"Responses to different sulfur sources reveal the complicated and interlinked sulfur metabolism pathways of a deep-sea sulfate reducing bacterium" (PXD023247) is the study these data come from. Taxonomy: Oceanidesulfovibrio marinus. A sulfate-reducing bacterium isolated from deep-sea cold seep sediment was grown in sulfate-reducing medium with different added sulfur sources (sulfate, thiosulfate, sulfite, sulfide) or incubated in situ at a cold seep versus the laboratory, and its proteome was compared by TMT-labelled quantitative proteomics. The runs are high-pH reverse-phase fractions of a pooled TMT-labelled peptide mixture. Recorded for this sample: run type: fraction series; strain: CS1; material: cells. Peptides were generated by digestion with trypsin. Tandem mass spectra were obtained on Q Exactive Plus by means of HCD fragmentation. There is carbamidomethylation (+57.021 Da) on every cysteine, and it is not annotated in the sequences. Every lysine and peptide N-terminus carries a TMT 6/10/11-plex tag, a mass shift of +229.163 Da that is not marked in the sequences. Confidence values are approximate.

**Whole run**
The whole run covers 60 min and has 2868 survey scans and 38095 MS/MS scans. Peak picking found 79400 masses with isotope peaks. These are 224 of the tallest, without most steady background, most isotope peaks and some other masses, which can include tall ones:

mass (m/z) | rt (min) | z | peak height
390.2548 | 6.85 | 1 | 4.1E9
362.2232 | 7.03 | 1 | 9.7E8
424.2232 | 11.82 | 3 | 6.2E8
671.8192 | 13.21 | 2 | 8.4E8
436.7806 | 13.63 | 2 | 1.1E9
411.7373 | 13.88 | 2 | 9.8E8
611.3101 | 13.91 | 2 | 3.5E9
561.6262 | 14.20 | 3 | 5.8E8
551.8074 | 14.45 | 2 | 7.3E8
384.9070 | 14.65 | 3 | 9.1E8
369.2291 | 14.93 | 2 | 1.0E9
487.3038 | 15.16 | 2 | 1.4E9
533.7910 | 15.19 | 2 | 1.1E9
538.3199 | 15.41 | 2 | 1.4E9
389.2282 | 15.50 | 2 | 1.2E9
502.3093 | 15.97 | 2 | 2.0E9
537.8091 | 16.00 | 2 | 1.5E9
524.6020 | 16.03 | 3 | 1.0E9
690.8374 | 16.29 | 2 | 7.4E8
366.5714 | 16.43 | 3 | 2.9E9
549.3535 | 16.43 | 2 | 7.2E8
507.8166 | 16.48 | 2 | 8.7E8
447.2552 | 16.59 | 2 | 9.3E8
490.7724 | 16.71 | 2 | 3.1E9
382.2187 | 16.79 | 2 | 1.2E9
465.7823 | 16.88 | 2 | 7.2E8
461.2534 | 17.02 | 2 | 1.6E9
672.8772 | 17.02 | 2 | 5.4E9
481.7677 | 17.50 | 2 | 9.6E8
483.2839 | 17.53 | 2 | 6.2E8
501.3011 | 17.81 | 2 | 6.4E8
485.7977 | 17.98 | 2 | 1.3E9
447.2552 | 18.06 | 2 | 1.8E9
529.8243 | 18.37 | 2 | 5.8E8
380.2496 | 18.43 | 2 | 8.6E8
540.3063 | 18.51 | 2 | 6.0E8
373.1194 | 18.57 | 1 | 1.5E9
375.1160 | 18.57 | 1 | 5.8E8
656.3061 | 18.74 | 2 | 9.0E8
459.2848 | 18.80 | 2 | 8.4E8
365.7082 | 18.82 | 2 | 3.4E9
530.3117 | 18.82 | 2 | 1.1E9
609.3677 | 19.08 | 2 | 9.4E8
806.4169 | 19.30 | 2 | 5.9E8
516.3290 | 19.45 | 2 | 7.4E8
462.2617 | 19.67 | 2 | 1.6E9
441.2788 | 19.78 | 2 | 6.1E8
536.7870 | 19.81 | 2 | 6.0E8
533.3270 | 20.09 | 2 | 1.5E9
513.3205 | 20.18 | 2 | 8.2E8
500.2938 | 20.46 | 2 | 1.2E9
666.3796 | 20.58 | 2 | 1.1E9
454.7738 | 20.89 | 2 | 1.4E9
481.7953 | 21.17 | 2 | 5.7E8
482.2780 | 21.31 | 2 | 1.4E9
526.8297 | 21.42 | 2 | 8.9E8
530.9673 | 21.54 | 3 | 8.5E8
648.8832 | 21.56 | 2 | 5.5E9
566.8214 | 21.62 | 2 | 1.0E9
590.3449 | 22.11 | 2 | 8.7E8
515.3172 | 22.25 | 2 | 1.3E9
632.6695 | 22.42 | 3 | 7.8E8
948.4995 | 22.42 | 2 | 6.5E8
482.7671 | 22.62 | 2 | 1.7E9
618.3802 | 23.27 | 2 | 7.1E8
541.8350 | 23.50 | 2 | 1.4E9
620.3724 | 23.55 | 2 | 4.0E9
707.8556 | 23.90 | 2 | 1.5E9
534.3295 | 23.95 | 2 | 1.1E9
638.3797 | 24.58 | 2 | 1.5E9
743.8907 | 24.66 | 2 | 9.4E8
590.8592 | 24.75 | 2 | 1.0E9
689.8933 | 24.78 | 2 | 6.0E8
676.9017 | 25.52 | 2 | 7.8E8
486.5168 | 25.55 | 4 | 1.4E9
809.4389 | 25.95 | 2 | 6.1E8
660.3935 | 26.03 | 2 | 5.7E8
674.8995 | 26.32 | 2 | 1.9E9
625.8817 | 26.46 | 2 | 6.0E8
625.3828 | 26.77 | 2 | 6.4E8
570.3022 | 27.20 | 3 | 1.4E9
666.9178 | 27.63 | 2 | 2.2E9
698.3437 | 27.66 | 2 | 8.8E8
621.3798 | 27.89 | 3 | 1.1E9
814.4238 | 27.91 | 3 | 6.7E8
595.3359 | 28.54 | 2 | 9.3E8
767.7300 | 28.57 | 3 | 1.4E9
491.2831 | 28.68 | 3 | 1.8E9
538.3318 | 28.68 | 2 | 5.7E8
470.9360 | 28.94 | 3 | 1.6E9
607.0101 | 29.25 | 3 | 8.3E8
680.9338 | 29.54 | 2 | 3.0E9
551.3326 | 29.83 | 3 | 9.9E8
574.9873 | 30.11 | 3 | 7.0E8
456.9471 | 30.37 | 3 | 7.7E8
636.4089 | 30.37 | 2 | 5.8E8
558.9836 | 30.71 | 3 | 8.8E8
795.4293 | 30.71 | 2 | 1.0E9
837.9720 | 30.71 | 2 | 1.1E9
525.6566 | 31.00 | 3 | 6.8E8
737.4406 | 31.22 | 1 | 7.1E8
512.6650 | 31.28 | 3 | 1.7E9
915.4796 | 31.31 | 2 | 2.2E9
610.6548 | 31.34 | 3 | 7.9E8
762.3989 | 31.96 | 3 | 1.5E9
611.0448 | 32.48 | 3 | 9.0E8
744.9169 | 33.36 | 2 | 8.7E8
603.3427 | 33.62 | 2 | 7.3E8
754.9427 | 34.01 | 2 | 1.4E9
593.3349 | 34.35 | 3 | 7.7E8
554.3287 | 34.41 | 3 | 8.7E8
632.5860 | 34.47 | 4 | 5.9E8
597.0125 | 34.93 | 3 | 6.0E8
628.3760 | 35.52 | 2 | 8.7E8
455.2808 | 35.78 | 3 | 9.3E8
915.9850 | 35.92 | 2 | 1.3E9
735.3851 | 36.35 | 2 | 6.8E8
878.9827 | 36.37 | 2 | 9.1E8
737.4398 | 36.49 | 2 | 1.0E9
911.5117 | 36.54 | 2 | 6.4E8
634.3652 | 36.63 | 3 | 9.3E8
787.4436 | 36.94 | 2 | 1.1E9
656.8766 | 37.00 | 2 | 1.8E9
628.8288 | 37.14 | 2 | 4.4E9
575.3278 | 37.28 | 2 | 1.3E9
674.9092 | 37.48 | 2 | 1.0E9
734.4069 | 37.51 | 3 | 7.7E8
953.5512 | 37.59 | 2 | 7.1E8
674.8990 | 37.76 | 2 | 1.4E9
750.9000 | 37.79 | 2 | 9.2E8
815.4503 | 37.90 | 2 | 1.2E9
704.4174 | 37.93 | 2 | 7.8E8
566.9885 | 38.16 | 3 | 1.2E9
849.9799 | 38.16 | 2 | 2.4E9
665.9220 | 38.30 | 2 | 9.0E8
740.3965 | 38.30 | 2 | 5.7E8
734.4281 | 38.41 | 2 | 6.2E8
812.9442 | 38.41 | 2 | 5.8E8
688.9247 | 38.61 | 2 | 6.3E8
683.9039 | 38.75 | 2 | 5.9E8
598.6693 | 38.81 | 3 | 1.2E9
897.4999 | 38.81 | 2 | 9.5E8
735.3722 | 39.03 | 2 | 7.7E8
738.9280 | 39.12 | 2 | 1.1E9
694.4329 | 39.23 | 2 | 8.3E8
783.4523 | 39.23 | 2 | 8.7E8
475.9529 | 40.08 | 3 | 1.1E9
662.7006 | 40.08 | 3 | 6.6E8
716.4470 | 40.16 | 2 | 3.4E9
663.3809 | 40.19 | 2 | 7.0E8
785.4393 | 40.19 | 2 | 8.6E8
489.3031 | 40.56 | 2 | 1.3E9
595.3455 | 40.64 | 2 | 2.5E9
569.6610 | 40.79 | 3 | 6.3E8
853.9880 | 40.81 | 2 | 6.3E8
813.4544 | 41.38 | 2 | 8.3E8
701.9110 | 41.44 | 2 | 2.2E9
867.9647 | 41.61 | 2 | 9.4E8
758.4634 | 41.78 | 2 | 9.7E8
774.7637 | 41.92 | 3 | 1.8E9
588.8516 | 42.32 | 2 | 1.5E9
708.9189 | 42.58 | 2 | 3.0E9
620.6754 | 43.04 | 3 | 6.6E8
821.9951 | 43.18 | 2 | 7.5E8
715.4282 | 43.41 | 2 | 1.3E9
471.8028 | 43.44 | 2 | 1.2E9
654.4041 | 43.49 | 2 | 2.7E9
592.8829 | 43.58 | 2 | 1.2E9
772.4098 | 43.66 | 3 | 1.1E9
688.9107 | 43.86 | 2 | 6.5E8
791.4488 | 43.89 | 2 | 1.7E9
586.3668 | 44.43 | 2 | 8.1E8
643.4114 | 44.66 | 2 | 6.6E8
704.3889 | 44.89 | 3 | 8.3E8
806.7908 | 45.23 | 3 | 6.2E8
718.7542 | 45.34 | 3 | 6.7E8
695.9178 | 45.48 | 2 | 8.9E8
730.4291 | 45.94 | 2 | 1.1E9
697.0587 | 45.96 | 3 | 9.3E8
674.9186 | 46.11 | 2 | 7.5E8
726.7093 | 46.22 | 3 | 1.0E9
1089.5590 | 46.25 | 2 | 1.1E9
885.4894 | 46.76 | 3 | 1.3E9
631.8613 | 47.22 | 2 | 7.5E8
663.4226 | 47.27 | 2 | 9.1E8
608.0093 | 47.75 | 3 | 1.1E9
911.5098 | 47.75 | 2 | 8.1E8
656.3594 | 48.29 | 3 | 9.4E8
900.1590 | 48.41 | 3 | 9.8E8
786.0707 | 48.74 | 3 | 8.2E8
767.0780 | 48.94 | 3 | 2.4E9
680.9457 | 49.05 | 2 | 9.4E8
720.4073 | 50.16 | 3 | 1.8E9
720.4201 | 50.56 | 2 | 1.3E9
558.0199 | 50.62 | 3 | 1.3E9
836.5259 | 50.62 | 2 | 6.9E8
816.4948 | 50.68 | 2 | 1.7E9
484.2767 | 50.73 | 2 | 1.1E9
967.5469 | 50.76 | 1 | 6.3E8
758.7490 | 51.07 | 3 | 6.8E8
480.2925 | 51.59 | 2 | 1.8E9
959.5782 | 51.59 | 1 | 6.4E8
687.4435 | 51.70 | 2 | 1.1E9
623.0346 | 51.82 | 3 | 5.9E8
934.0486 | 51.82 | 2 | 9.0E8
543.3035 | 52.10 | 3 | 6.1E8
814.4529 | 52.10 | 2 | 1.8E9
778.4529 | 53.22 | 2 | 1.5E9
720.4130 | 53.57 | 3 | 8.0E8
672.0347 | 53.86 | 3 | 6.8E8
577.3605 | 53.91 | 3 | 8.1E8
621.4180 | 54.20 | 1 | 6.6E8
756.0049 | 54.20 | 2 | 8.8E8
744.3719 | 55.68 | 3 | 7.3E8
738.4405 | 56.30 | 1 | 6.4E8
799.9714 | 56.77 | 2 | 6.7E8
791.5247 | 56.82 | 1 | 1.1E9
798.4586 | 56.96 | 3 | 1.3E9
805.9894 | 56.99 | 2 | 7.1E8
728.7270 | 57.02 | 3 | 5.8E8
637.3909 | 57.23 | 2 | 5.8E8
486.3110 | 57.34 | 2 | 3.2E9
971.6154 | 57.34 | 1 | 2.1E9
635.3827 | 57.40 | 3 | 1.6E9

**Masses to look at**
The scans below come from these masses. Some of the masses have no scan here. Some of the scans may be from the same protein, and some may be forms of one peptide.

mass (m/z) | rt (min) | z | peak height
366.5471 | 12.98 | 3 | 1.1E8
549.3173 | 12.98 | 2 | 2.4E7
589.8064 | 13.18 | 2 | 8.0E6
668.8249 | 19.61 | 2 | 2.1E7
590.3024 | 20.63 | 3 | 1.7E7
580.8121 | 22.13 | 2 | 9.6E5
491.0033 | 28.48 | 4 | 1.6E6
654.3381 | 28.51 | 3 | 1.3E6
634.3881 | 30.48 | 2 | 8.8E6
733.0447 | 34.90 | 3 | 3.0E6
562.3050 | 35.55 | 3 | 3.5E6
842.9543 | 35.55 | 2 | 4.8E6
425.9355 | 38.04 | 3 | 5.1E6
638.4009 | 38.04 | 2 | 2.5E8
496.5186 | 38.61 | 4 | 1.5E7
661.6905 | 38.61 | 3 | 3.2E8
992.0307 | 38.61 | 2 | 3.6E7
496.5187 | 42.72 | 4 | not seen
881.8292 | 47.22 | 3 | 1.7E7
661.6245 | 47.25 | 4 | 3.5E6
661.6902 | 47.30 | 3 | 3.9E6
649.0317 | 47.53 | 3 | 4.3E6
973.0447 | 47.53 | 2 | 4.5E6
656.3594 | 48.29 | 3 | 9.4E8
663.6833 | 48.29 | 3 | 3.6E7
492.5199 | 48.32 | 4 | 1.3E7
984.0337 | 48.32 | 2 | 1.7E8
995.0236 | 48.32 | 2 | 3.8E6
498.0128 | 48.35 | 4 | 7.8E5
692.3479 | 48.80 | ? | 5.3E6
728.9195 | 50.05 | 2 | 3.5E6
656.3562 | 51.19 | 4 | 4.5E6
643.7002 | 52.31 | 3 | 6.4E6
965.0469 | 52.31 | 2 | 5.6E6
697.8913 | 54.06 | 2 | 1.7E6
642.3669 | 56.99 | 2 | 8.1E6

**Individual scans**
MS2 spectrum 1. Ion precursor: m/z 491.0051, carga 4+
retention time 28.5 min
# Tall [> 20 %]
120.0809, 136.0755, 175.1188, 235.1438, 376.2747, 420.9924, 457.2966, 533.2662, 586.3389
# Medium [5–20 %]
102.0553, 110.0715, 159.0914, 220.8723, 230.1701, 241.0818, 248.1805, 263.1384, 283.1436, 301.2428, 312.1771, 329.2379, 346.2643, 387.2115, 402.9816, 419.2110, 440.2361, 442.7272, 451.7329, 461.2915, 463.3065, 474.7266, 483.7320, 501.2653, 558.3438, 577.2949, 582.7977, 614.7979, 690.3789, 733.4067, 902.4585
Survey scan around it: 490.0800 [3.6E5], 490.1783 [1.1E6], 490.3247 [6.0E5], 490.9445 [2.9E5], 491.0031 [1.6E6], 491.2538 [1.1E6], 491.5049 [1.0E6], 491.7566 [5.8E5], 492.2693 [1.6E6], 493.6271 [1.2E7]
Candidates, best first:
1. VQEFYVEM[+15.9949]LHQHR (firm, 99%)
Protein: Ribonuclease G (E8L03_17115, A0ABX6NIP4)
Peak identities:
  120.0809 imm. F
  136.0755 imm. Y
  586.3389 b3
  457.2966 b2
  175.1188 y1
  235.1438 int(YV-CO)
  533.2662 y8++
  329.2379 b1
  230.1701 whole tag
  614.7979 y9++
  483.7320 y7++
  582.7977 y9-CH4SO++
  577.2949 y4
  501.2653 y8-CH4SO++
  102.0553 imm. E
  440.2361 y3
  733.4067 b4
  110.0715 imm. H
  558.3438 a3
  312.1771 y2
  474.7266 y7-H2O++
  690.3789 y5
  451.7329 y7-CH4SO++
  419.2110 y6++
  263.1384 int(YV)
  301.2428 a1
  387.2115 y6-CH4SO++
  902.4585 y7-CH4SO

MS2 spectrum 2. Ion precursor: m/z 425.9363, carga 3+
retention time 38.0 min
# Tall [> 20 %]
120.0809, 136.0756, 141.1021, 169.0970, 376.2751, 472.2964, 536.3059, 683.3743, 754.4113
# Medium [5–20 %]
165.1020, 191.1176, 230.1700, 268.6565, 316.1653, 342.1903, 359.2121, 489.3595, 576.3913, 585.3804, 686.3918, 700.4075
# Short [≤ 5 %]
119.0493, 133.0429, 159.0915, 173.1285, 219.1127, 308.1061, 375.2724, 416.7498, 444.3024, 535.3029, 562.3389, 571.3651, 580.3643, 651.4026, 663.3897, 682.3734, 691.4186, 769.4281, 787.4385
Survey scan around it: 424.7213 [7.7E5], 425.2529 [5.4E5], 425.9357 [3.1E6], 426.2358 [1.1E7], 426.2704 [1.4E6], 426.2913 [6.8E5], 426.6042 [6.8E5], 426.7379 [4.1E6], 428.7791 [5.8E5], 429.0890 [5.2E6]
Candidates, best first:
1. EIIDSLK (firm, 99%)
Protein: Ribonuclease G (E8L03_17115, A0ABX6NIP4)
Peak identities:
  376.2751 y1
  472.2964 b2
  230.1700 whole tag
  359.2121 b1
  700.4075 b4
  489.3595 y2
  585.3804 b3
  576.3913 y3
  769.4281 b5-H2O
  787.4385 b5
  691.4186 y4
  444.3024 a2

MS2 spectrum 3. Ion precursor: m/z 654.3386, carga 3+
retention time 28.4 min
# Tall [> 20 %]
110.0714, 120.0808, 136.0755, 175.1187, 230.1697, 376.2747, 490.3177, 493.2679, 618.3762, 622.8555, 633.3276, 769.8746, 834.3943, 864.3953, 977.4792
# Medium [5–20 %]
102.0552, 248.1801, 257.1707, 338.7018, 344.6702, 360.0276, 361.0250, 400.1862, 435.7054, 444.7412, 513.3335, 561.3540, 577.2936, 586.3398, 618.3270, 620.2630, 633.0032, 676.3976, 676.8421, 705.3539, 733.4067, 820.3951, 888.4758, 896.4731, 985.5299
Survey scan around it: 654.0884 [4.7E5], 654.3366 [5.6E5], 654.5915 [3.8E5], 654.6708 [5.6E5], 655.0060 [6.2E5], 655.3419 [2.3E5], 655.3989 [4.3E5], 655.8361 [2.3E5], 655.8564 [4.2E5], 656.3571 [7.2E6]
Same neutral mass as scan 1, in a different charge state and at about the same time. Recurring here: that scan's b3, b4, y1 and y4.
Candidates, best first:
1. VQEFYVEM[+15.9949]LHQHR (good, 90%)
Protein: Ribonuclease G (E8L03_17115, A0ABX6NIP4)
Peak identities:
  230.1697 whole tag
  175.1187 y1
  110.0714 imm. H
  136.0755 imm. Y
  120.0808 imm. F
  633.0032 precursor-CH4SO+++
  102.0552 imm. E
  733.4067 b4
  586.3398 b3
  896.4731 b5
  820.3951 y6-NH3
  577.2936 y4

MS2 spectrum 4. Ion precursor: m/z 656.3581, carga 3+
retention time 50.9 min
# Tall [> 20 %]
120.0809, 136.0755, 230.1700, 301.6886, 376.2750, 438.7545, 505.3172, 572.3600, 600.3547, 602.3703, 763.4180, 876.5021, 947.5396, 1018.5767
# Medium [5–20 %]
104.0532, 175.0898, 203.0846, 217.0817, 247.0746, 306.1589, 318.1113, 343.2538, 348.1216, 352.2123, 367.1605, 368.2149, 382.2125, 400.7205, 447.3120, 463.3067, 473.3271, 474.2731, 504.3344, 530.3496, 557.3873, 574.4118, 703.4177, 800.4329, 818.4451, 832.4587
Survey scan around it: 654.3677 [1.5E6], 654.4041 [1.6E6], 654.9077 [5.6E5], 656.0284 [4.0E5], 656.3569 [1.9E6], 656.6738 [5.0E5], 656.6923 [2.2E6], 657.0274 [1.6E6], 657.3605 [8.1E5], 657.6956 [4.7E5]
Candidates, best first:
1. IQEYLAAMDTPEK (firm, 99%)
Protein: Branched-chain amino acid ABC transporter substrate-binding protein (E8L03_05720, A0ABX6NFS6)
Peak identities:
  602.3703 y3
  301.6886 y3++
  376.2750 y1
  763.4180 b4
  136.0755 imm. Y
  572.3600 a3
  876.5021 b5
  947.5396 b6
  1018.5767 b7
  600.3547 b3
  505.3172 y2
  230.1700 whole tag
  104.0532 imm. M
  703.4177 y4
  818.4451 y5
  217.0817 int(DT)
  400.7205 y5-H2O++
  800.4329 y5-H2O
  247.0746 int(MD)
  343.2538 b1
  318.1113 int(AMD)
  352.2123 y4++
  348.1216 int(MDT)
  203.0846 int(AM)
  175.0898 int(AM-CO)

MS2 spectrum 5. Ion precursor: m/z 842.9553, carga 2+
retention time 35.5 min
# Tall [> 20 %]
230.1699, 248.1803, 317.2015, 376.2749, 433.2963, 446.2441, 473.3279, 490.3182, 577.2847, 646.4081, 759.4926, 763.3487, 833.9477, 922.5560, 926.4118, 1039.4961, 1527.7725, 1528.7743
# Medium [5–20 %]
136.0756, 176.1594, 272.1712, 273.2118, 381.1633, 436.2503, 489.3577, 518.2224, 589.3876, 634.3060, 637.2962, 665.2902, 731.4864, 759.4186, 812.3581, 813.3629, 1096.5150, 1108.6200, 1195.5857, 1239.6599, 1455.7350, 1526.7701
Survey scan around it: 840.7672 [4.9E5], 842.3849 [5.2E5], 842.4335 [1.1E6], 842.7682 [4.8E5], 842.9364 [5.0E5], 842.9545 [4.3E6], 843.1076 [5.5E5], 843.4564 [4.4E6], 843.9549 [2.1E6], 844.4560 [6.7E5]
Candidates, best first:
1. SEMGEYLGVGGK (firm, 99%)
Protein: HTH merR-type domain-containing protein (DQK91_03845, A0A6P1ZL34)
Peak identities:
  230.1699 whole tag
  490.3182 y3
  646.4081 y5
  446.2441 b2
  763.3487 b5
  376.2749 y1
  926.4118 b6
  833.9477 precursor-H2O++
  922.5560 y7
  1039.4961 b7
  759.4926 y6
  577.2847 b3
  433.2963 y2
  317.2015 b1
  1195.5857 b9
  1108.6200 y9
  1096.5150 b8
  589.3876 y4
  1239.6599 y10
  634.3060 b4
  136.0756 imm. Y

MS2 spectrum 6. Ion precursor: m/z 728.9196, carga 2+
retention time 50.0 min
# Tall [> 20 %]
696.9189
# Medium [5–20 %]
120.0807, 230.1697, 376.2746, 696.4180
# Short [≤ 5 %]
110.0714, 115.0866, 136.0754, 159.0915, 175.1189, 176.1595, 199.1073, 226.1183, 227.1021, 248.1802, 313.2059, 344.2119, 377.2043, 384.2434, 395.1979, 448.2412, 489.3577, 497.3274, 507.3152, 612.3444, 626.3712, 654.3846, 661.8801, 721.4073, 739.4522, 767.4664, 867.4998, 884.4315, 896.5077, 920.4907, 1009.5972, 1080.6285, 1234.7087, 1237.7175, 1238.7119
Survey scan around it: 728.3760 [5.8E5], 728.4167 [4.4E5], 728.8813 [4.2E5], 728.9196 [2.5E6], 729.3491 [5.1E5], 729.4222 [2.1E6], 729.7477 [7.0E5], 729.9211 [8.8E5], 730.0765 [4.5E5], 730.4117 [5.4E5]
Candidates, best first:
1. M[+15.9949]ALELFMK (firm, 99%)
Protein: Phosphoglucosamine mutase (glmM, A0ABX6NFN6)
Peak identities:
  696.9189 precursor-CH4SO++
  230.1697 whole tag
  376.2746 y1
  120.0807 imm. F
  626.3712 b4-CH4SO
  507.3152 y2
  654.3846 y3
  767.4664 y4
  1080.6285 y7
  497.3274 b3-CH4SO
  377.2043 b1
  896.5077 y5
  384.2434 b2-CH4SO
  739.4522 b5-CH4SO
  1009.5972 y6
  448.2412 b2

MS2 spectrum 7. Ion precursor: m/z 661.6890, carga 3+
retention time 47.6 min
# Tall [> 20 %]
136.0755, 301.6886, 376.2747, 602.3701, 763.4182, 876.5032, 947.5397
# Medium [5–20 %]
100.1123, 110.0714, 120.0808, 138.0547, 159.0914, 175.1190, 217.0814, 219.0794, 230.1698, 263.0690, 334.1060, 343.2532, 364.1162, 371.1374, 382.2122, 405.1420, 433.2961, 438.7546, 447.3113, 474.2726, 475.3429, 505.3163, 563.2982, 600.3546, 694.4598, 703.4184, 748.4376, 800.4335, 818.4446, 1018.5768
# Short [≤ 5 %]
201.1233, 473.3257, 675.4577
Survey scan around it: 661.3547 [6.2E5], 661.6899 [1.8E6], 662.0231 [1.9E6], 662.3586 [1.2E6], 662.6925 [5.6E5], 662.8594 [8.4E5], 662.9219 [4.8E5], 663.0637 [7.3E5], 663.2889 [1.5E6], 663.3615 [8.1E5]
Relative to scan 4, the neutral mass is about 15.99 Da heavier. The peaks in common include that scan's b6, b7, y1, y2, y3, y3++, y4 and y5.
Candidates, best first:
1. IQEYLAAM[+15.9949]DTPEK (firm, 99%)
Protein: Branched-chain amino acid ABC transporter substrate-binding protein (E8L03_05720, A0ABX6NFS6)
Peak identities:
  602.3701 y3
  376.2747 y1
  301.6886 y3++
  763.4182 b4
  876.5032 b5
  947.5397 b6
  136.0755 imm. Y
  600.3546 b3
  230.1698 whole tag
  263.0690 int(M[+15.9949]D)
  1018.5768 b7
  505.3163 y2
  818.4446 y5
  703.4184 y4
  334.1060 int(AM[+15.9949]D)
  217.0814 int(DT)
  219.0794 int(AM[+15.9949])
  364.1162 int(M[+15.9949]DT)
  800.4335 y5-H2O
  343.2532 b1
  405.1420 int(AAM[+15.9949]D)

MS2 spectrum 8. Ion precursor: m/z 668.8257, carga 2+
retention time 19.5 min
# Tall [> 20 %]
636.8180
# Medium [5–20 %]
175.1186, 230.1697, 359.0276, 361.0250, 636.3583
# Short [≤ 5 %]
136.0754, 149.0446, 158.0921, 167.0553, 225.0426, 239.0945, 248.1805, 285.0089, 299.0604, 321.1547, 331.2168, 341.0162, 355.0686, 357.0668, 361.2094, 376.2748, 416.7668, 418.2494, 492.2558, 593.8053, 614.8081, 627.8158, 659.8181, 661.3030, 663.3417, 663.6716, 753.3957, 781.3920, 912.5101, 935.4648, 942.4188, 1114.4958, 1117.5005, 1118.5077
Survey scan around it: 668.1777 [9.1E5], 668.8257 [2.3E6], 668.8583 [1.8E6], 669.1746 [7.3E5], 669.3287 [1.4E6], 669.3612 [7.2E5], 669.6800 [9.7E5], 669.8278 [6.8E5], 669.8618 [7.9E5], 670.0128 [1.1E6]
Candidates, best first:
1. TSFSEM[+15.9949]AYR (good, 90%)
Protein: Ribonuclease G (E8L03_17115, A0ABX6NIP4)
Peak identities:
  230.1697 whole tag
  175.1186 y1
  136.0754 imm. Y
  781.3920 b5
  331.2168 b1
  321.1547 y2-NH3
  492.2558 y4-CH4SO
  158.0921 y1-NH3
  935.4648 b7-CH4SO
  753.3957 a5
  659.8181 precursor-H2O++
  418.2494 b2

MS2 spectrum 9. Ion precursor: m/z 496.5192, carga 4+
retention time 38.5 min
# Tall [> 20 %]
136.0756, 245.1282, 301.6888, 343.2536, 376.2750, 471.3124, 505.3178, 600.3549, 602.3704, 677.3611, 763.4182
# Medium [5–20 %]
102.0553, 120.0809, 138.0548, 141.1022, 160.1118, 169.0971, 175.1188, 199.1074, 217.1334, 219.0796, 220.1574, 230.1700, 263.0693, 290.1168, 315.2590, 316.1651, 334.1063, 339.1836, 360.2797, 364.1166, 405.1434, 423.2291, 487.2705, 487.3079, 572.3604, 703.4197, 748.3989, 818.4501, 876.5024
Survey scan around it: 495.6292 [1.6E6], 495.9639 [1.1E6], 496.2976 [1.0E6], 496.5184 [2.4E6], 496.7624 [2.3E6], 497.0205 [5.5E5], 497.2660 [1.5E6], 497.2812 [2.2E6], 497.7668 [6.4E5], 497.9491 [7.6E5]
Same neutral mass as scan 7, at another charge, but 9 min earlier. Recurring here: that scan's b4, b5, y1, y2, y3, y3++, y4 and y5.
Candidates, best first:
1. IQEYLAAM[+15.9949]DTPEK (firm, 99%)
Protein: Branched-chain amino acid ABC transporter substrate-binding protein (E8L03_05720, A0ABX6NFS6)
Peak identities:
  136.0756 imm. Y
  602.3704 y3
  600.3549 b3
  376.2750 y1
  301.6888 y3++
  763.4182 b4
  505.3178 y2
  343.2536 b1
  471.3124 b2
  230.1700 whole tag
  263.0693 int(M[+15.9949]D)
  102.0553 imm. E
  334.1063 int(AM[+15.9949]D)
  572.3604 a3
  876.5024 b5
  219.0796 int(AM[+15.9949])
  487.3079 y2-H2O
  405.1434 int(AAM[+15.9949]D)
  703.4197 y4
  818.4501 y5
  364.1166 int(M[+15.9949]DT)
  199.1074 int(TP)
  290.1168 int(AAM[+15.9949])
  315.2590 a1

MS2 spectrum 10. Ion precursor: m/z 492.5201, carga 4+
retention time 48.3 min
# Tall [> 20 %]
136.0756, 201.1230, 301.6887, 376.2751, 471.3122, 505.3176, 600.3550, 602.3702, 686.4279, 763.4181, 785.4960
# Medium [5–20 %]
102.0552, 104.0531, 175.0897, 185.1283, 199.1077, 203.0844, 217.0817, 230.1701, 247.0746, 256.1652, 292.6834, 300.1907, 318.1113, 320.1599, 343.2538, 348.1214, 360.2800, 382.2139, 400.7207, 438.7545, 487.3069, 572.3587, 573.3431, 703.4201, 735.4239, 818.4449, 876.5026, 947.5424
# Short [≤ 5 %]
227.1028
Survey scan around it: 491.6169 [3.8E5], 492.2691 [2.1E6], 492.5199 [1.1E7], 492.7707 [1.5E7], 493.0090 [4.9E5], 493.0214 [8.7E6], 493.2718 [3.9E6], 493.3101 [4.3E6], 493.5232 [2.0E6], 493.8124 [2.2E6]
Same neutral mass as scan 4, at another charge, but 3 min earlier. Recurring here: that scan's b5, b6, y1, y2, y3, y3++, y4 and y5.
Candidates, best first:
1. IQEYLAAMDTPEK (firm, 99%)
Protein: Branched-chain amino acid ABC transporter substrate-binding protein (E8L03_05720, A0ABX6NFS6)
Peak identities:
  136.0756 imm. Y
  600.3550 b3
  602.3702 y3
  301.6887 y3++
  376.2751 y1
  763.4181 b4
  505.3176 y2
  471.3122 b2
  104.0531 imm. M
  343.2538 b1
  217.0817 int(DT)
  876.5026 b5
  247.0746 int(MD)
  230.1701 whole tag
  175.0897 int(AM-CO)
  102.0552 imm. E
  185.1283 int(LA)
  703.4201 y4
  487.3069 y2-H2O
  256.1652 int(LAA)
  572.3587 a3
  318.1113 int(AMD)
  199.1077 int(TP)
  348.1214 int(MDT)
  818.4449 y5
  735.4239 a4
  203.0844 int(AM)
  292.6834 y3-H2O++
  400.7207 y5-H2O++
  947.5424 b6
  227.1028 int(PE)

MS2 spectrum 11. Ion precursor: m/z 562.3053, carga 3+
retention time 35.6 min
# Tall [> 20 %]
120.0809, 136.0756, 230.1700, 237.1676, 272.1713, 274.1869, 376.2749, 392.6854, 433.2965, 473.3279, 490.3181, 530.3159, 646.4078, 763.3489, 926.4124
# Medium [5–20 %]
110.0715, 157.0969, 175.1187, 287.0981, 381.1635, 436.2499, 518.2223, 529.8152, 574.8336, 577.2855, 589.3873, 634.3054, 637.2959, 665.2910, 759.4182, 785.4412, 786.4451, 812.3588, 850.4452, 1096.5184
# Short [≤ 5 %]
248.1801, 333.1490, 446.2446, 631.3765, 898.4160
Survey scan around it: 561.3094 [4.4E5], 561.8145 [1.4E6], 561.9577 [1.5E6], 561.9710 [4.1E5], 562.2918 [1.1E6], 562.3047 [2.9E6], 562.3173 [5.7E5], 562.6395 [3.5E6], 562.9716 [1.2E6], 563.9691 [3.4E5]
Same neutral mass as scan 5, at another charge and at about the same time. Shared peaks include that scan's b5, b6, b8, y1, y2, y3, y4 and y5.
Candidates, best first:
1. SEMGEYLGVGGK (firm, 99%)
Protein: HTH merR-type domain-containing protein (DQK91_03845, A0A6P1ZL34)
Peak identities:
  490.3181 y3
  136.0756 imm. Y
  763.3489 b5
  926.4124 b6
  646.4078 y5
  433.2965 y2
  376.2749 y1
  230.1700 whole tag
  1096.5184 b8
  589.3873 y4
  157.0969 int(GV)
  577.2855 b3
  634.3054 b4
  446.2446 b2
  898.4160 a6

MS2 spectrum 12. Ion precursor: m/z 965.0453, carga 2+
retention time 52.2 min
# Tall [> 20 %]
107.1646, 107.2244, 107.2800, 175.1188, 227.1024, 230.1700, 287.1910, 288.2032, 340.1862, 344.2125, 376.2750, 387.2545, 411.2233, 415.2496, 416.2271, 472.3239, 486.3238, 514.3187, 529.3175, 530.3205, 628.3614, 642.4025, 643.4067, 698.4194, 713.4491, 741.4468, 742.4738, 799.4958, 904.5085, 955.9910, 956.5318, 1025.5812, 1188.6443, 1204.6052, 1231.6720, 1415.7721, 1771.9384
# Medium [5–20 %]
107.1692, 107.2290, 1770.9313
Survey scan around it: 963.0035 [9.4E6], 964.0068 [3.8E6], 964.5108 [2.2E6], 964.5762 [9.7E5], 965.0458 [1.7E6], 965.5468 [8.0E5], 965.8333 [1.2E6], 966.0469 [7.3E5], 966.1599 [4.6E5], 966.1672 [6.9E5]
Candidates, best first:
1. GQVNIYPMVPEIALR (firm, 99%)
Protein: Phosphoglucosamine mutase (glmM, A0ABX6NFN6)
Peak identities:
  904.5085 b6
  415.2496 b2
  1025.5812 y9
  230.1700 whole tag
  741.4468 b5
  175.1188 y1
  514.3187 b3
  628.3614 b4
  1188.6443 y10
  956.5318 precursor-NH3++
  227.1024 int(PE)
  698.4194 y6
  472.3239 y4
  340.1862 int(PEI)
  1231.6720 b9
  1415.7721 y12
  288.2032 y2
  486.3238 a3
  387.2545 a2
  287.1910 b1
  713.4491 a5
  411.2233 int(PEIA)

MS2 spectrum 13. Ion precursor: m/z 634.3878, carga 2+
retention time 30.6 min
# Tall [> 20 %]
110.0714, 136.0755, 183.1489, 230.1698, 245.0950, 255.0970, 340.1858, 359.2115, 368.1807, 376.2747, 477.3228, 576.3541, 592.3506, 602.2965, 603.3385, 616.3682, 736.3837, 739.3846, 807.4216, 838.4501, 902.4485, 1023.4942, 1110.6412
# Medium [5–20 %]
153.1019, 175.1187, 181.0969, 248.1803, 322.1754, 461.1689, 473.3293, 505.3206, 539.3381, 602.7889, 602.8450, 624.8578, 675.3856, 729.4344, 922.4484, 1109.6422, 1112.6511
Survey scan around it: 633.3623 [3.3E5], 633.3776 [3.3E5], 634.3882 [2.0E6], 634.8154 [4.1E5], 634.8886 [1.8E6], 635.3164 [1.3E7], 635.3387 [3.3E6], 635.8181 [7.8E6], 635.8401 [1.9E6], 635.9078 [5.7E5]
Candidates, best first:
1. ESGLIYK (good, 95%)
Protein: Ribonuclease G (E8L03_17115, A0ABX6NIP4)
Peak identities:
  376.2747 y1
  230.1698 whole tag
  359.2115 b1
  136.0755 imm. Y
  539.3381 y2
  729.4344 b5

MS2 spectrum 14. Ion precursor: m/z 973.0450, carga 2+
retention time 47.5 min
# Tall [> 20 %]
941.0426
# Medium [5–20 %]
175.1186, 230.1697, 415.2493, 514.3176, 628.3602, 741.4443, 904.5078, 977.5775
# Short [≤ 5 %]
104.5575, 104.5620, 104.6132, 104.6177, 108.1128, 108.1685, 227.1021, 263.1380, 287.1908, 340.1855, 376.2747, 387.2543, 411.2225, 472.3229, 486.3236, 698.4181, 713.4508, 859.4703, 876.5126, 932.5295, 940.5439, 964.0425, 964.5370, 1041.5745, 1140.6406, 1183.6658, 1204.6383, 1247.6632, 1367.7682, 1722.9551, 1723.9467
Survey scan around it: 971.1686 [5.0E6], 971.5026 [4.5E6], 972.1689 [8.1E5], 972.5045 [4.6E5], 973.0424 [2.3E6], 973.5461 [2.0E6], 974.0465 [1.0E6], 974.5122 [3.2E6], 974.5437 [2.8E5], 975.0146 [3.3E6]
Compared with scan 12, this peptide measures about 16.00 Da heavier. Shared peaks include scan 12's b2, b3, b4, b5, b6, y1, y4 and y6. Shifted by that mass: that scan's b9 to 1247.6632, y9 to 1041.5745, y10 to 1204.6383.
Candidates, best first:
1. GQVNIYPM[+15.9949]VPEIALR (firm, 99%)
Protein: Phosphoglucosamine mutase (glmM, A0ABX6NFN6)
Peak identities:
  941.0426 precursor-CH4SO++
  904.5078 b6
  741.4443 b5
  628.3602 b4
  175.1186 y1
  415.2493 b2
  977.5775 y9-CH4SO
  230.1697 whole tag
  514.3176 b3
  698.4181 y6
  1041.5745 y9
  472.3229 y4
  1140.6406 y10-CH4SO
  713.4508 a5
  964.5370 precursor-H2O++ M+1
  876.5126 a6
  1204.6383 y10
  1367.7682 y12-CH4SO
  486.3236 a3
  287.1908 b1
  411.2225 int(PEIA)
  964.0425 precursor-H2O++
  1183.6658 b9-CH4SO
  340.1855 int(PEI)
  387.2543 a2
  1247.6632 b9

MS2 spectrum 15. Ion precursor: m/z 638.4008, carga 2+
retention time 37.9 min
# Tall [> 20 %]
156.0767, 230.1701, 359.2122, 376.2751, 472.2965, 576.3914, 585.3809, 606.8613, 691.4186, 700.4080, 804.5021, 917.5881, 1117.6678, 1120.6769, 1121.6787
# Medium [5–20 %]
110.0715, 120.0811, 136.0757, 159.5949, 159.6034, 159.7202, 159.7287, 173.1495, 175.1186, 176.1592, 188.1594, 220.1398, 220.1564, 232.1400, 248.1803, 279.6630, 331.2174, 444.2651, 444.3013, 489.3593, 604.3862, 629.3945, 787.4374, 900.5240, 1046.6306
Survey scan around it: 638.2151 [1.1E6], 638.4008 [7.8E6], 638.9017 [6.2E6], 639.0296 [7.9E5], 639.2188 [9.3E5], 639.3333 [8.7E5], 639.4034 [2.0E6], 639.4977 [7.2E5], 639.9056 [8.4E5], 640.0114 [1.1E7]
The same neutral mass as scan 2, at another charge and at about the same time. Shared peaks include that scan's b2, b3, b4, b5, y1, y2, y3 and y4.
Candidates, best first:
1. EIIDSLK (firm, 99%)
Protein: Ribonuclease G (E8L03_17115, A0ABX6NIP4)
Peak identities:
  230.1701 whole tag
  576.3914 y3
  700.4080 b4
  359.2122 b1
  376.2751 y1
  472.2965 b2
  691.4186 y4
  804.5021 y5
  585.3809 b3
  917.5881 y6
  331.2174 a1
  629.3945 precursor-H2O++
  900.5240 b6
  787.4374 b5
  489.3593 y2
  444.3013 a2

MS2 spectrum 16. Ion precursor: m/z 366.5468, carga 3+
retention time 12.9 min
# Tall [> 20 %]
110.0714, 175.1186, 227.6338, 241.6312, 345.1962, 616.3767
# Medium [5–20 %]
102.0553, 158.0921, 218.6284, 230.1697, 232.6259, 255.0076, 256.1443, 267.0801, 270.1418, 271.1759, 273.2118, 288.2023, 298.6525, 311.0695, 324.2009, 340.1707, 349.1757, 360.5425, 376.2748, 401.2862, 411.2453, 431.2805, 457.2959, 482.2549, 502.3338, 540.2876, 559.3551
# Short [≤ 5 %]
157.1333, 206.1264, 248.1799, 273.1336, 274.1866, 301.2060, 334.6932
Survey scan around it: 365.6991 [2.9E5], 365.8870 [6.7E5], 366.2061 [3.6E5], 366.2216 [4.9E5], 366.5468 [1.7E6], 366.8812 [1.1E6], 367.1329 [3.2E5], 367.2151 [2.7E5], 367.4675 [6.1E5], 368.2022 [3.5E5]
Candidates, best first:
1. DHGGTLLR (firm, 99%)
Protein: Phosphoglucosamine mutase (glmM, A0ABX6NFN6)
Peak identities:
  241.6312 b2++
  110.0714 imm. H
  175.1186 y1
  345.1962 b1
  616.3767 y6
  270.1418 b3++
  401.2862 y3
  288.2023 y2
  559.3551 y5
  360.5425 precursor-H2O+++
  232.6259 b2-H2O++
  298.6525 b4++
  230.1697 whole tag
  271.1759 y2-NH3
  340.1707 b5-H2O++
  502.3338 y4
  158.0921 y1-NH3
  349.1757 b5++
  482.2549 b2

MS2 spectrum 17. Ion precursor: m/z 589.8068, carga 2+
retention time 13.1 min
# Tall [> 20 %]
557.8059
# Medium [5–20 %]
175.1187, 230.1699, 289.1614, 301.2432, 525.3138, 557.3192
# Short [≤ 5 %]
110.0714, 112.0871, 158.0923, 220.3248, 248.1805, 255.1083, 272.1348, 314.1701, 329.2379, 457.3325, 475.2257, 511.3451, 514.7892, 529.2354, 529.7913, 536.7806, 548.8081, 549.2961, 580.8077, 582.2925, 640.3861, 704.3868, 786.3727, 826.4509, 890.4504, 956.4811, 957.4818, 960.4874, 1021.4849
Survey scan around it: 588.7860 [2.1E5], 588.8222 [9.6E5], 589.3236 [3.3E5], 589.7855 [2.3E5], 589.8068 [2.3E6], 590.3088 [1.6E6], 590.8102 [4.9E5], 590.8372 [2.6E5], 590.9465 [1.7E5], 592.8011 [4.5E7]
Candidates, best first:
1. VM[+15.9949]VEGENR (firm, 99%)
Protein: Phosphoglucosamine mutase (glmM, A0ABX6NFN6)
Peak identities:
  557.8059 precursor-CH4SO++
  289.1614 y2
  301.2432 a1
  175.1187 y1
  230.1699 whole tag
  826.4509 b6-CH4SO
  475.2257 y4
  329.2379 b1
  786.3727 y7-CH4SO
  272.1348 y2-NH3
  890.4504 b6
  640.3861 b4-CH4SO
  158.0923 y1-NH3
  112.0871 imm. R-NH3
  704.3868 b4
  511.3451 b3-CH4SO

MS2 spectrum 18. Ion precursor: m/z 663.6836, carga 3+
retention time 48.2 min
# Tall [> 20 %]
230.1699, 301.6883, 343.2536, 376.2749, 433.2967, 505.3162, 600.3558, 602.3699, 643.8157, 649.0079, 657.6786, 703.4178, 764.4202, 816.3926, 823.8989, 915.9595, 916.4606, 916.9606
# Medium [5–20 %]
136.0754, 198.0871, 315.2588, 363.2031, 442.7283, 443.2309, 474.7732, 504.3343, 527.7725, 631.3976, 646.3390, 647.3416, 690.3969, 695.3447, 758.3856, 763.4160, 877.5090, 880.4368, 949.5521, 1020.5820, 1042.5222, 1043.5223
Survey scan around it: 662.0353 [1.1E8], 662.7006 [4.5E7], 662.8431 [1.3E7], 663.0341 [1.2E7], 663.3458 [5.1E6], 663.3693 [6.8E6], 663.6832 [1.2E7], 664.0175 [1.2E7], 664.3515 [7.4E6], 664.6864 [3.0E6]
Against scan 4, the neutral mass is about 21.98 Da heavier. The peaks in common include scan 4's b1, b3, b4, y1, y2, y3, y3++ and y4.
Candidates, best first:
1. IQEYLAAMDTPEK with a sodium ion in place of a proton (+21.982 Da) (unlocalised) (good, 90%)
Protein: Branched-chain amino acid ABC transporter substrate-binding protein (E8L03_05720, A0ABX6NFS6)
Peak identities:
  230.1699 whole tag
  602.3699 y3
  376.2749 y1
  703.4178 y4
  301.6883 y3++
  343.2536 b1
  823.8989 y12++
  505.3162 y2
  600.3558 b3
  657.6786 precursor-H2O+++
  136.0754 imm. Y
  695.3447 y10++
  315.2588 a1
  763.4160 b4

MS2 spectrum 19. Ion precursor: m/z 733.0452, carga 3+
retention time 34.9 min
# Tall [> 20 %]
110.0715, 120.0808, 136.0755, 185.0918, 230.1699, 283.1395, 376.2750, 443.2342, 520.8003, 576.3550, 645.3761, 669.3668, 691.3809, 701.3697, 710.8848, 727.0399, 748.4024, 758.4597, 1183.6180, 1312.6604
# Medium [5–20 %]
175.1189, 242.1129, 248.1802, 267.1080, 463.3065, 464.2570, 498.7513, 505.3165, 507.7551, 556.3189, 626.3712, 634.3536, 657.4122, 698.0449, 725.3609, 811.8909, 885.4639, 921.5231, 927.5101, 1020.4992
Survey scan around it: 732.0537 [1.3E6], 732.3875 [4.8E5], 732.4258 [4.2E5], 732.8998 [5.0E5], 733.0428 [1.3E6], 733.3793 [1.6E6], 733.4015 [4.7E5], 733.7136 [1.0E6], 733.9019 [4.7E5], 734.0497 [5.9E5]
Candidates, best first:
1. GVTGLTYFDEHGDAQ[+0.9840]K (firm, 99%)
Protein: Branched-chain amino acid ABC transporter substrate-binding protein (E8L03_05720, A0ABX6NFS6)
Peak identities:
  748.4024 y5
  110.0715 imm. H
  443.2342 y6++
  136.0755 imm. Y
  376.2750 y1
  230.1699 whole tag
  576.3550 y3
  1183.6180 b9
  758.4597 b6
  120.0808 imm. F
  1312.6604 b10
  691.3809 y4
  727.0399 precursor-H2O+++
  498.7513 y7-H2O++
  657.4122 b5
  505.3165 y2
  267.1080 int(EH)
  885.4639 y6
  725.3609 b11++
  507.7551 y7++
  921.5231 b7

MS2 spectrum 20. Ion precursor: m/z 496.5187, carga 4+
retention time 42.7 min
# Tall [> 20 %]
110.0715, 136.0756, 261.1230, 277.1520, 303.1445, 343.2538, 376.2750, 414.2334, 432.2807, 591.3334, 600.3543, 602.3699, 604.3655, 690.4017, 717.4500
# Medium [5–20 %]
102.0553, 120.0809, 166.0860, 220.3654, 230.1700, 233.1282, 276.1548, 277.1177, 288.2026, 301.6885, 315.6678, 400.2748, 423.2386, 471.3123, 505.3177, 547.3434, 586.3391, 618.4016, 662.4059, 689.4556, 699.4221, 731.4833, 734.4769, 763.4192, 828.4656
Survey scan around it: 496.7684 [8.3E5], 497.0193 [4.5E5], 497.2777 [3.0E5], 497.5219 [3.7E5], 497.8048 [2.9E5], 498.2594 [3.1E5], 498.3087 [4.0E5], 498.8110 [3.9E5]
Same neutral mass as scan 7, at another charge, but 5 min earlier. Shared peaks include that scan's b1, b3, b4, y1, y2, y3 and y3++.
Candidates, best first:
1. IQEYLAAM[+15.9949]DTPEK (firm, 99%)
Protein: Branched-chain amino acid ABC transporter substrate-binding protein (E8L03_05720, A0ABX6NFS6)
Peak identities:
  136.0756 imm. Y
  602.3699 y3
  600.3543 b3
  376.2750 y1
  343.2538 b1
  505.3177 y2
  301.6885 y3++
  230.1700 whole tag
  763.4192 b4
  471.3123 b2
  102.0553 imm. E

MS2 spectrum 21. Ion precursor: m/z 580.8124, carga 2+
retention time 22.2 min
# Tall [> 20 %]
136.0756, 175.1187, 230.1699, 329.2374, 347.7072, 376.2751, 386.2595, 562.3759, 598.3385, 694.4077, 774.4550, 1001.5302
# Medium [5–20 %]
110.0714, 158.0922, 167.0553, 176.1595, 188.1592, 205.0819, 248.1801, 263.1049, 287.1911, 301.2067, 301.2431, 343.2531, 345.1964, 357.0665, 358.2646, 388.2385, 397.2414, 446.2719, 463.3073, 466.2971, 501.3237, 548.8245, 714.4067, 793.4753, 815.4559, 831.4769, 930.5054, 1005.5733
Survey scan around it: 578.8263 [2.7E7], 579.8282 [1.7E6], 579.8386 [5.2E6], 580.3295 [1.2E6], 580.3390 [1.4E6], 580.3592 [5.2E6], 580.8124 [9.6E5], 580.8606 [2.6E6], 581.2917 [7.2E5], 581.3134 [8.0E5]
Candidates, best first: not identified

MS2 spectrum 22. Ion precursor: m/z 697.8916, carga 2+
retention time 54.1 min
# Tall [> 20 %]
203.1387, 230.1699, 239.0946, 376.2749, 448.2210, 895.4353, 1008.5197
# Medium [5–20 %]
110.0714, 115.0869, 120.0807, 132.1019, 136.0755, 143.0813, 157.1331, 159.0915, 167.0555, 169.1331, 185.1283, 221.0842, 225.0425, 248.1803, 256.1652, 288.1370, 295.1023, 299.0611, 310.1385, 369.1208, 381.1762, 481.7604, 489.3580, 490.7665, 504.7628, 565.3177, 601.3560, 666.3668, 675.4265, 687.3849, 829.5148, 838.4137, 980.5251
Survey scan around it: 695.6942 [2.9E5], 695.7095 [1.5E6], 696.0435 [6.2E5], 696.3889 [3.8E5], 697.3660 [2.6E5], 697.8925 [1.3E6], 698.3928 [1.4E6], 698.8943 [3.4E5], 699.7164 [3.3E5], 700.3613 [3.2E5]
Candidates, best first:
1. YATTGDGILAAL (firm, 99%)
Protein: Phosphoglucosamine mutase (glmM, A0ABX6NFN6)
Peak identities:
  895.4353 b7
  1008.5197 b8
  230.1699 whole tag
  203.1387 y2
  185.1283 y2-H2O
  136.0755 imm. Y
  838.4137 b6
  132.1019 y1
  666.3668 b4
  980.5251 a8
  565.3177 b3
  256.1652 y3-H2O

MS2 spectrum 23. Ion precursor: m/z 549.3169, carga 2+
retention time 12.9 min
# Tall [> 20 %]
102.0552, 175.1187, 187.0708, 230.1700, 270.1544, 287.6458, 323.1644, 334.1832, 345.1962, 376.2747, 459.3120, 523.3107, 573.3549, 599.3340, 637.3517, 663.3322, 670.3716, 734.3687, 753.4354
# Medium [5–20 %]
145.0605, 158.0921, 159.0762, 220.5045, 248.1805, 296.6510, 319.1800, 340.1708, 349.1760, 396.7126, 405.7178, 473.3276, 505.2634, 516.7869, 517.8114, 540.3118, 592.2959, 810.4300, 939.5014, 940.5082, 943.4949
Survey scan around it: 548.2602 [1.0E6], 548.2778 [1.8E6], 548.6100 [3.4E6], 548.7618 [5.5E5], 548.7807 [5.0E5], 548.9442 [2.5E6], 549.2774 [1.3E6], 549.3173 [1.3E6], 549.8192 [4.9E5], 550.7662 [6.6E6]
Same neutral mass as scan 16, in a different charge state and at about the same time. The peaks in common include scan 16's b1, b5++ and y1.
Candidates, best first:
1. DHGGTLLR (good, 95%)
Protein: Phosphoglucosamine mutase (glmM, A0ABX6NFN6)
Peak identities:
  175.1187 y1
  230.1700 whole tag
  345.1962 b1
  753.4354 y7
  540.3118 precursor-H2O++
  349.1760 b5++
  158.0921 y1-NH3
  810.4300 b6
  405.7178 b6++
  340.1708 b5-H2O++
  396.7126 b6-H2O++
Looks chimeric with: M[+15.9949]QSAASGENM[+15.9949]K [z=3] - y1 376.2747, b2 505.2634, y2 523.3107, b3 592.2959, y3 637.3517, b4 663.3322, b5 734.3687

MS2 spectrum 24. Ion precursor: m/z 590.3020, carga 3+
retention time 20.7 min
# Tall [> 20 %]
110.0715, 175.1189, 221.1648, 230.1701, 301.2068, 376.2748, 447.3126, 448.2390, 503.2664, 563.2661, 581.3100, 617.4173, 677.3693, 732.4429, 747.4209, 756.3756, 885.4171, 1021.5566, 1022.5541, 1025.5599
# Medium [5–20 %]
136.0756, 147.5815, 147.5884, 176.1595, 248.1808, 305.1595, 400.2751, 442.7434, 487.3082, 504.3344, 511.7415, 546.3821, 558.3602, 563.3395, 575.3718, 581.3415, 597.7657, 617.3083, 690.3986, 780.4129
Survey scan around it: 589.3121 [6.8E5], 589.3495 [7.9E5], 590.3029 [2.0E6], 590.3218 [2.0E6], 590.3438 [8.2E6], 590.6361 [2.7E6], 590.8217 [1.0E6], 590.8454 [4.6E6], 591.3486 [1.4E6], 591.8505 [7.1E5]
Candidates, best first:
1. TYFDEHGDAQK (firm, 99%)
Protein: Branched-chain amino acid ABC transporter substrate-binding protein (E8L03_05720, A0ABX6NFS6)
Peak identities:
  230.1701 whole tag
  110.0715 imm. H
  376.2748 y1
  756.3756 b4
  747.4209 y5
  885.4171 b5
  442.7434 y6++
  597.7657 b8++
  575.3718 y3
  690.3986 y4
  511.7415 b6++
  504.3344 y2
  487.3082 y2-NH3
  136.0756 imm. Y

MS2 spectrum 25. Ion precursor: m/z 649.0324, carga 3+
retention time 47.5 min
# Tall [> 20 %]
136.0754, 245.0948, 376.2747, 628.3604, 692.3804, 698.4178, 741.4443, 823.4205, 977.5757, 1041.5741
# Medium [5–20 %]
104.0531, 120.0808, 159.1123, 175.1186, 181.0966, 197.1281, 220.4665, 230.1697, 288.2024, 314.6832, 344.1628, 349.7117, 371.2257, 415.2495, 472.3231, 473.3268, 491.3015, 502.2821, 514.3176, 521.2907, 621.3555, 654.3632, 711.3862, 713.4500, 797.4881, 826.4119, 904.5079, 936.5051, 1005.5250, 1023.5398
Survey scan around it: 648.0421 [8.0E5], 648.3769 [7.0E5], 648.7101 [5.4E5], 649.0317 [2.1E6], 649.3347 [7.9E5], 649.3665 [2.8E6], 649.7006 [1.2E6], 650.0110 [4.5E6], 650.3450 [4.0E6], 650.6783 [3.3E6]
Same neutral mass as scan 14, in a different charge state and at about the same time. The peaks in common include scan 14's b3, b4, b5, b6, y1, y4, y6 and y9.
Candidates, best first:
1. GQVNIYPM[+15.9949]VPEIALR (firm, 99%)
Protein: Phosphoglucosamine mutase (glmM, A0ABX6NFN6)
Peak identities:
  136.0754 imm. Y
  628.3604 b4
  741.4443 b5
  698.4178 y6
  977.5757 y9-CH4SO
  245.0948 int(PM[+15.9949])
  1041.5741 y9
  904.5079 b6
  521.2907 y9++
  415.2495 b2
  230.1697 whole tag
  197.1281 int(VP)
  713.4500 a5
  344.1628 int(PM[+15.9949]V)
  797.4881 y7
  104.0531 imm. M
  514.3176 b3
  175.1186 y1
  472.3231 y4
  288.2024 y2
  349.7117 y6++

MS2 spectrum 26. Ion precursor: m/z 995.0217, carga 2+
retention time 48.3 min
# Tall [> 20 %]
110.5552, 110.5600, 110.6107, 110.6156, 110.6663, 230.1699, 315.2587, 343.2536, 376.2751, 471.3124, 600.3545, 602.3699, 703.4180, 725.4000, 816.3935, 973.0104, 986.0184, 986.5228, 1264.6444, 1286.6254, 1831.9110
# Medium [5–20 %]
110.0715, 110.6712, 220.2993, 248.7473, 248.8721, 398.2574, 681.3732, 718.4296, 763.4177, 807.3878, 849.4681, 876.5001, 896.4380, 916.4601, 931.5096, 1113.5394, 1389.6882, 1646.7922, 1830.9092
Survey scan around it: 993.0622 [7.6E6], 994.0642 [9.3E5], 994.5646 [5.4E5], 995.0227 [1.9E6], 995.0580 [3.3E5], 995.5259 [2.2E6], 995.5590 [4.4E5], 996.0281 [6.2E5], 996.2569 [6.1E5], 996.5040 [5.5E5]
The same neutral mass as scan 18, in a different charge state and at about the same time. Recurring here: scan 18's b1, b3, b4, y1, y3 and y4.
Candidates, best first:
1. IQEYLAAMDTPEK and a sodium ion in place of a proton (+21.982 Da), position not fixed by the fragments (good, 90%)
Protein: Branched-chain amino acid ABC transporter substrate-binding protein (E8L03_05720, A0ABX6NFS6)
Peak identities:
  230.1699 whole tag
  703.4180 y4
  376.2751 y1
  343.2536 b1
  1286.6254 b9
  986.5228 precursor-H2O++ M+1
  602.3699 y3
  600.3545 b3
  986.0184 precursor-H2O++
  315.2587 a1
  471.3124 b2
  763.4177 b4
  876.5001 b5
  1646.7922 y12
  1113.5394 y8
  1389.6882 y10

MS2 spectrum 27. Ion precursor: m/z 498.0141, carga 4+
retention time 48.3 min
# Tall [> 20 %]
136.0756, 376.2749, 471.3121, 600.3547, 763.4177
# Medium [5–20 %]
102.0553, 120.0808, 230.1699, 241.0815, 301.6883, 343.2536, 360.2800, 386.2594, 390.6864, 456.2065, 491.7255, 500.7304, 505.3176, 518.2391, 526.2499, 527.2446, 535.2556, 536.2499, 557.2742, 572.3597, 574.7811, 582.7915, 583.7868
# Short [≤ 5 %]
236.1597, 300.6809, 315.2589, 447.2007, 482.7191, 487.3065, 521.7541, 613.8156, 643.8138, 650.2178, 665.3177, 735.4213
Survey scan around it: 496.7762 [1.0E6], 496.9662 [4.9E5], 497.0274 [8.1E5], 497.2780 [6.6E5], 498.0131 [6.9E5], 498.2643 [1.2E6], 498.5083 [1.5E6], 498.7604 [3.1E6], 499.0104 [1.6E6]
The same neutral mass as scan 26, in a different charge state and at about the same time. Recurring here: that scan's b1, b2, b3, b4 and y1.
Candidates, best first:
1. IQEYLAAMDTPEK with a sodium ion in place of a proton (+21.982 Da); the site is not settled (good, 90%)
Protein: Branched-chain amino acid ABC transporter substrate-binding protein (E8L03_05720, A0ABX6NFS6)
Peak identities:
  136.0756 imm. Y
  600.3547 b3
  376.2749 y1
  763.4177 b4
  471.3121 b2
  343.2536 b1
  557.2742 y8++
  230.1699 whole tag
  102.0553 imm. E
  572.3597 a3
  301.6883 y3++
  505.3176 y2
  487.3065 y2-H2O
  315.2589 a1
  613.8156 y9++
  735.4213 a4
  521.7541 y7++

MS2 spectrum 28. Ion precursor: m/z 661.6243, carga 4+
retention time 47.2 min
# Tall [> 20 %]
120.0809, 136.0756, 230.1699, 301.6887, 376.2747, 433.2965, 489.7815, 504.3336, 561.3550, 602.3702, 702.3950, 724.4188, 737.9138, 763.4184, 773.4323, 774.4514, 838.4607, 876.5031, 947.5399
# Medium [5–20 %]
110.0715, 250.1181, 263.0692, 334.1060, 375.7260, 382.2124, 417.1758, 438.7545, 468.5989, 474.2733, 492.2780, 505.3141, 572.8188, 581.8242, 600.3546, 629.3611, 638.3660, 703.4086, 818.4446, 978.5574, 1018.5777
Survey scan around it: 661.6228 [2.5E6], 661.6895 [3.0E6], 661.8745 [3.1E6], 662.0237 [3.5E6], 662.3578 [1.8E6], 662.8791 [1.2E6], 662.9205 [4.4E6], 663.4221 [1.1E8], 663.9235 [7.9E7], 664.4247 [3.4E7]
Candidates, best first:
1. GVIHNIDPSLQAAFINYGAGK (firm, 99%)
Protein: Ribonuclease G (E8L03_17115, A0ABX6NIP4)
Peak identities:
  561.3550 y4
  120.0809 imm. F
  433.2965 y2
  136.0756 imm. Y
  376.2747 y1
  773.4323 b13++
  737.9138 b12++
  702.3950 b11++
  504.3336 y3
  489.7815 b7++
  838.4607 y6
  724.4188 y5
  230.1699 whole tag
  572.8188 b9-H2O++
  375.7260 b5++
  581.8242 b9++
  978.5574 b7
  638.3660 b10++
  629.3611 b10-H2O++
  110.0715 imm. H
Looks chimeric with: IQEYLAAM[+15.9949]DTPEK [z=3] - y2 505.3141, b3 600.3546, y3 602.3702, b4 763.4184, y5 818.4446, b5 876.5031, b6 947.5399, b7 1018.5777

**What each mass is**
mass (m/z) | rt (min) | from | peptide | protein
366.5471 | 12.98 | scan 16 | DHGGTLLR | glmM
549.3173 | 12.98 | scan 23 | DHGGTLLR | glmM
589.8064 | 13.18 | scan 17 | VM[+15.9949]VEGENR | glmM
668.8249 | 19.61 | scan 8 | TSFSEM[+15.9949]AYR | Ribonuclease G (A0ABX6NIP4)
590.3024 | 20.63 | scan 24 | TYFDEHGDAQK | Branched-chain amino acid ABC transporter substrate-binding protein (A0ABX6NFS6)
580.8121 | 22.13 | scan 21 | unlabelled | -
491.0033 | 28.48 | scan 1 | VQEFYVEM[+15.9949]LHQHR | Ribonuclease G (A0ABX6NIP4)
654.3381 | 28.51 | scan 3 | VQEFYVEM[+15.9949]LHQHR | Ribonuclease G (A0ABX6NIP4)
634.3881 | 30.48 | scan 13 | ESGLIYK | Ribonuclease G (A0ABX6NIP4)
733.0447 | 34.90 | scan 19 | GVTGLTYFDEHGDAQ[+0.9840]K | Branched-chain amino acid ABC transporter substrate-binding protein (A0ABX6NFS6)
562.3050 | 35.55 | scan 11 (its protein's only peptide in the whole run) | SEMGEYLGVGGK | HTH merR-type domain-containing protein (A0A6P1ZL34) (rests on one peptide)
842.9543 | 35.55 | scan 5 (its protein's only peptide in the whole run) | SEMGEYLGVGGK | HTH merR-type domain-containing protein (A0A6P1ZL34) (rests on one peptide)
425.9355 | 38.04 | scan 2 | EIIDSLK | Ribonuclease G (A0ABX6NIP4)
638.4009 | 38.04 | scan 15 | EIIDSLK | Ribonuclease G (A0ABX6NIP4)
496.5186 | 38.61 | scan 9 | IQEYLAAM[+15.9949]DTPEK | Branched-chain amino acid ABC transporter substrate-binding protein (A0ABX6NFS6)
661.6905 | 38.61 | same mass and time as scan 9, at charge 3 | IQEYLAAM[+15.9949]DTPEK | Branched-chain amino acid ABC transporter substrate-binding protein (A0ABX6NFS6)
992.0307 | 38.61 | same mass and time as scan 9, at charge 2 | IQEYLAAM[+15.9949]DTPEK | Branched-chain amino acid ABC transporter substrate-binding protein (A0ABX6NFS6)
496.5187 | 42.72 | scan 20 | IQEYLAAM[+15.9949]DTPEK | Branched-chain amino acid ABC transporter substrate-binding protein (A0ABX6NFS6)
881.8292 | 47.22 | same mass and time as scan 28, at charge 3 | GVIHNIDPSLQAAFINYGAGK | Ribonuclease G (A0ABX6NIP4)
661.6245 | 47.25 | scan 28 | GVIHNIDPSLQAAFINYGAGK | Ribonuclease G (A0ABX6NIP4)
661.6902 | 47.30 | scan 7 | IQEYLAAM[+15.9949]DTPEK | Branched-chain amino acid ABC transporter substrate-binding protein (A0ABX6NFS6)
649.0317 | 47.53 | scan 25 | GQVNIYPM[+15.9949]VPEIALR | glmM
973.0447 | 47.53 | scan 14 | GQVNIYPM[+15.9949]VPEIALR | glmM
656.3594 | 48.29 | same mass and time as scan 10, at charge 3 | IQEYLAAMDTPEK | Branched-chain amino acid ABC transporter substrate-binding protein (A0ABX6NFS6)
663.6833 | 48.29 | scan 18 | IQEYLAAMDTPEK plus a sodium ion in place of a proton (+21.982 Da), site not determined | Branched-chain amino acid ABC transporter substrate-binding protein (A0ABX6NFS6)
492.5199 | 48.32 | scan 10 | IQEYLAAMDTPEK | Branched-chain amino acid ABC transporter substrate-binding protein (A0ABX6NFS6)
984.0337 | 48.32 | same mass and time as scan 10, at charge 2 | IQEYLAAMDTPEK | Branched-chain amino acid ABC transporter substrate-binding protein (A0ABX6NFS6)
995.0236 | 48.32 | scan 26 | IQEYLAAMDTPEK, carrying a sodium ion in place of a proton (+21.982 Da) at an undetermined site | Branched-chain amino acid ABC transporter substrate-binding protein (A0ABX6NFS6)
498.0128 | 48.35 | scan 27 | IQEYLAAMDTPEK with a sodium ion in place of a proton (+21.982 Da) (unlocalised) | Branched-chain amino acid ABC transporter substrate-binding protein (A0ABX6NFS6)
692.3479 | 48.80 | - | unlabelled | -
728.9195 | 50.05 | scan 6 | M[+15.9949]ALELFMK | glmM
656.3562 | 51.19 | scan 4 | IQEYLAAMDTPEK | Branched-chain amino acid ABC transporter substrate-binding protein (A0ABX6NFS6)
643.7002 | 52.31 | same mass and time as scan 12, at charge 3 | GQVNIYPMVPEIALR | glmM
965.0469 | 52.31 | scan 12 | GQVNIYPMVPEIALR | glmM
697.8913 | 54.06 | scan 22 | YATTGDGILAAL | glmM
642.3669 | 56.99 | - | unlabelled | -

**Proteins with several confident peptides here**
- Scans 1, 2, 3, 8, 13, 15 and 28: 5 peptides of Ribonuclease G (E8L03_17115, A0ABX6NIP4). These scans cover residues 31-43, 51-71, 163-169, 323-331 and 448-454 of its 487 residues.
- Scans 4, 7, 9, 10, 18, 19, 20, 24, 26 and 27: 3 peptides of Branched-chain amino acid ABC transporter substrate-binding protein (E8L03_05720, A0ABX6NFS6). These scans cover residues 332-344 and 348-363 of its 383 residues.
- Scans 6, 12, 14, 16, 17, 22, 23 and 25: 5 peptides of Phosphoglucosamine mutase (glmM, A0ABX6NFN6). These scans cover residues 13-27, 292-307, 339-350 and 424-431 of its 450 residues.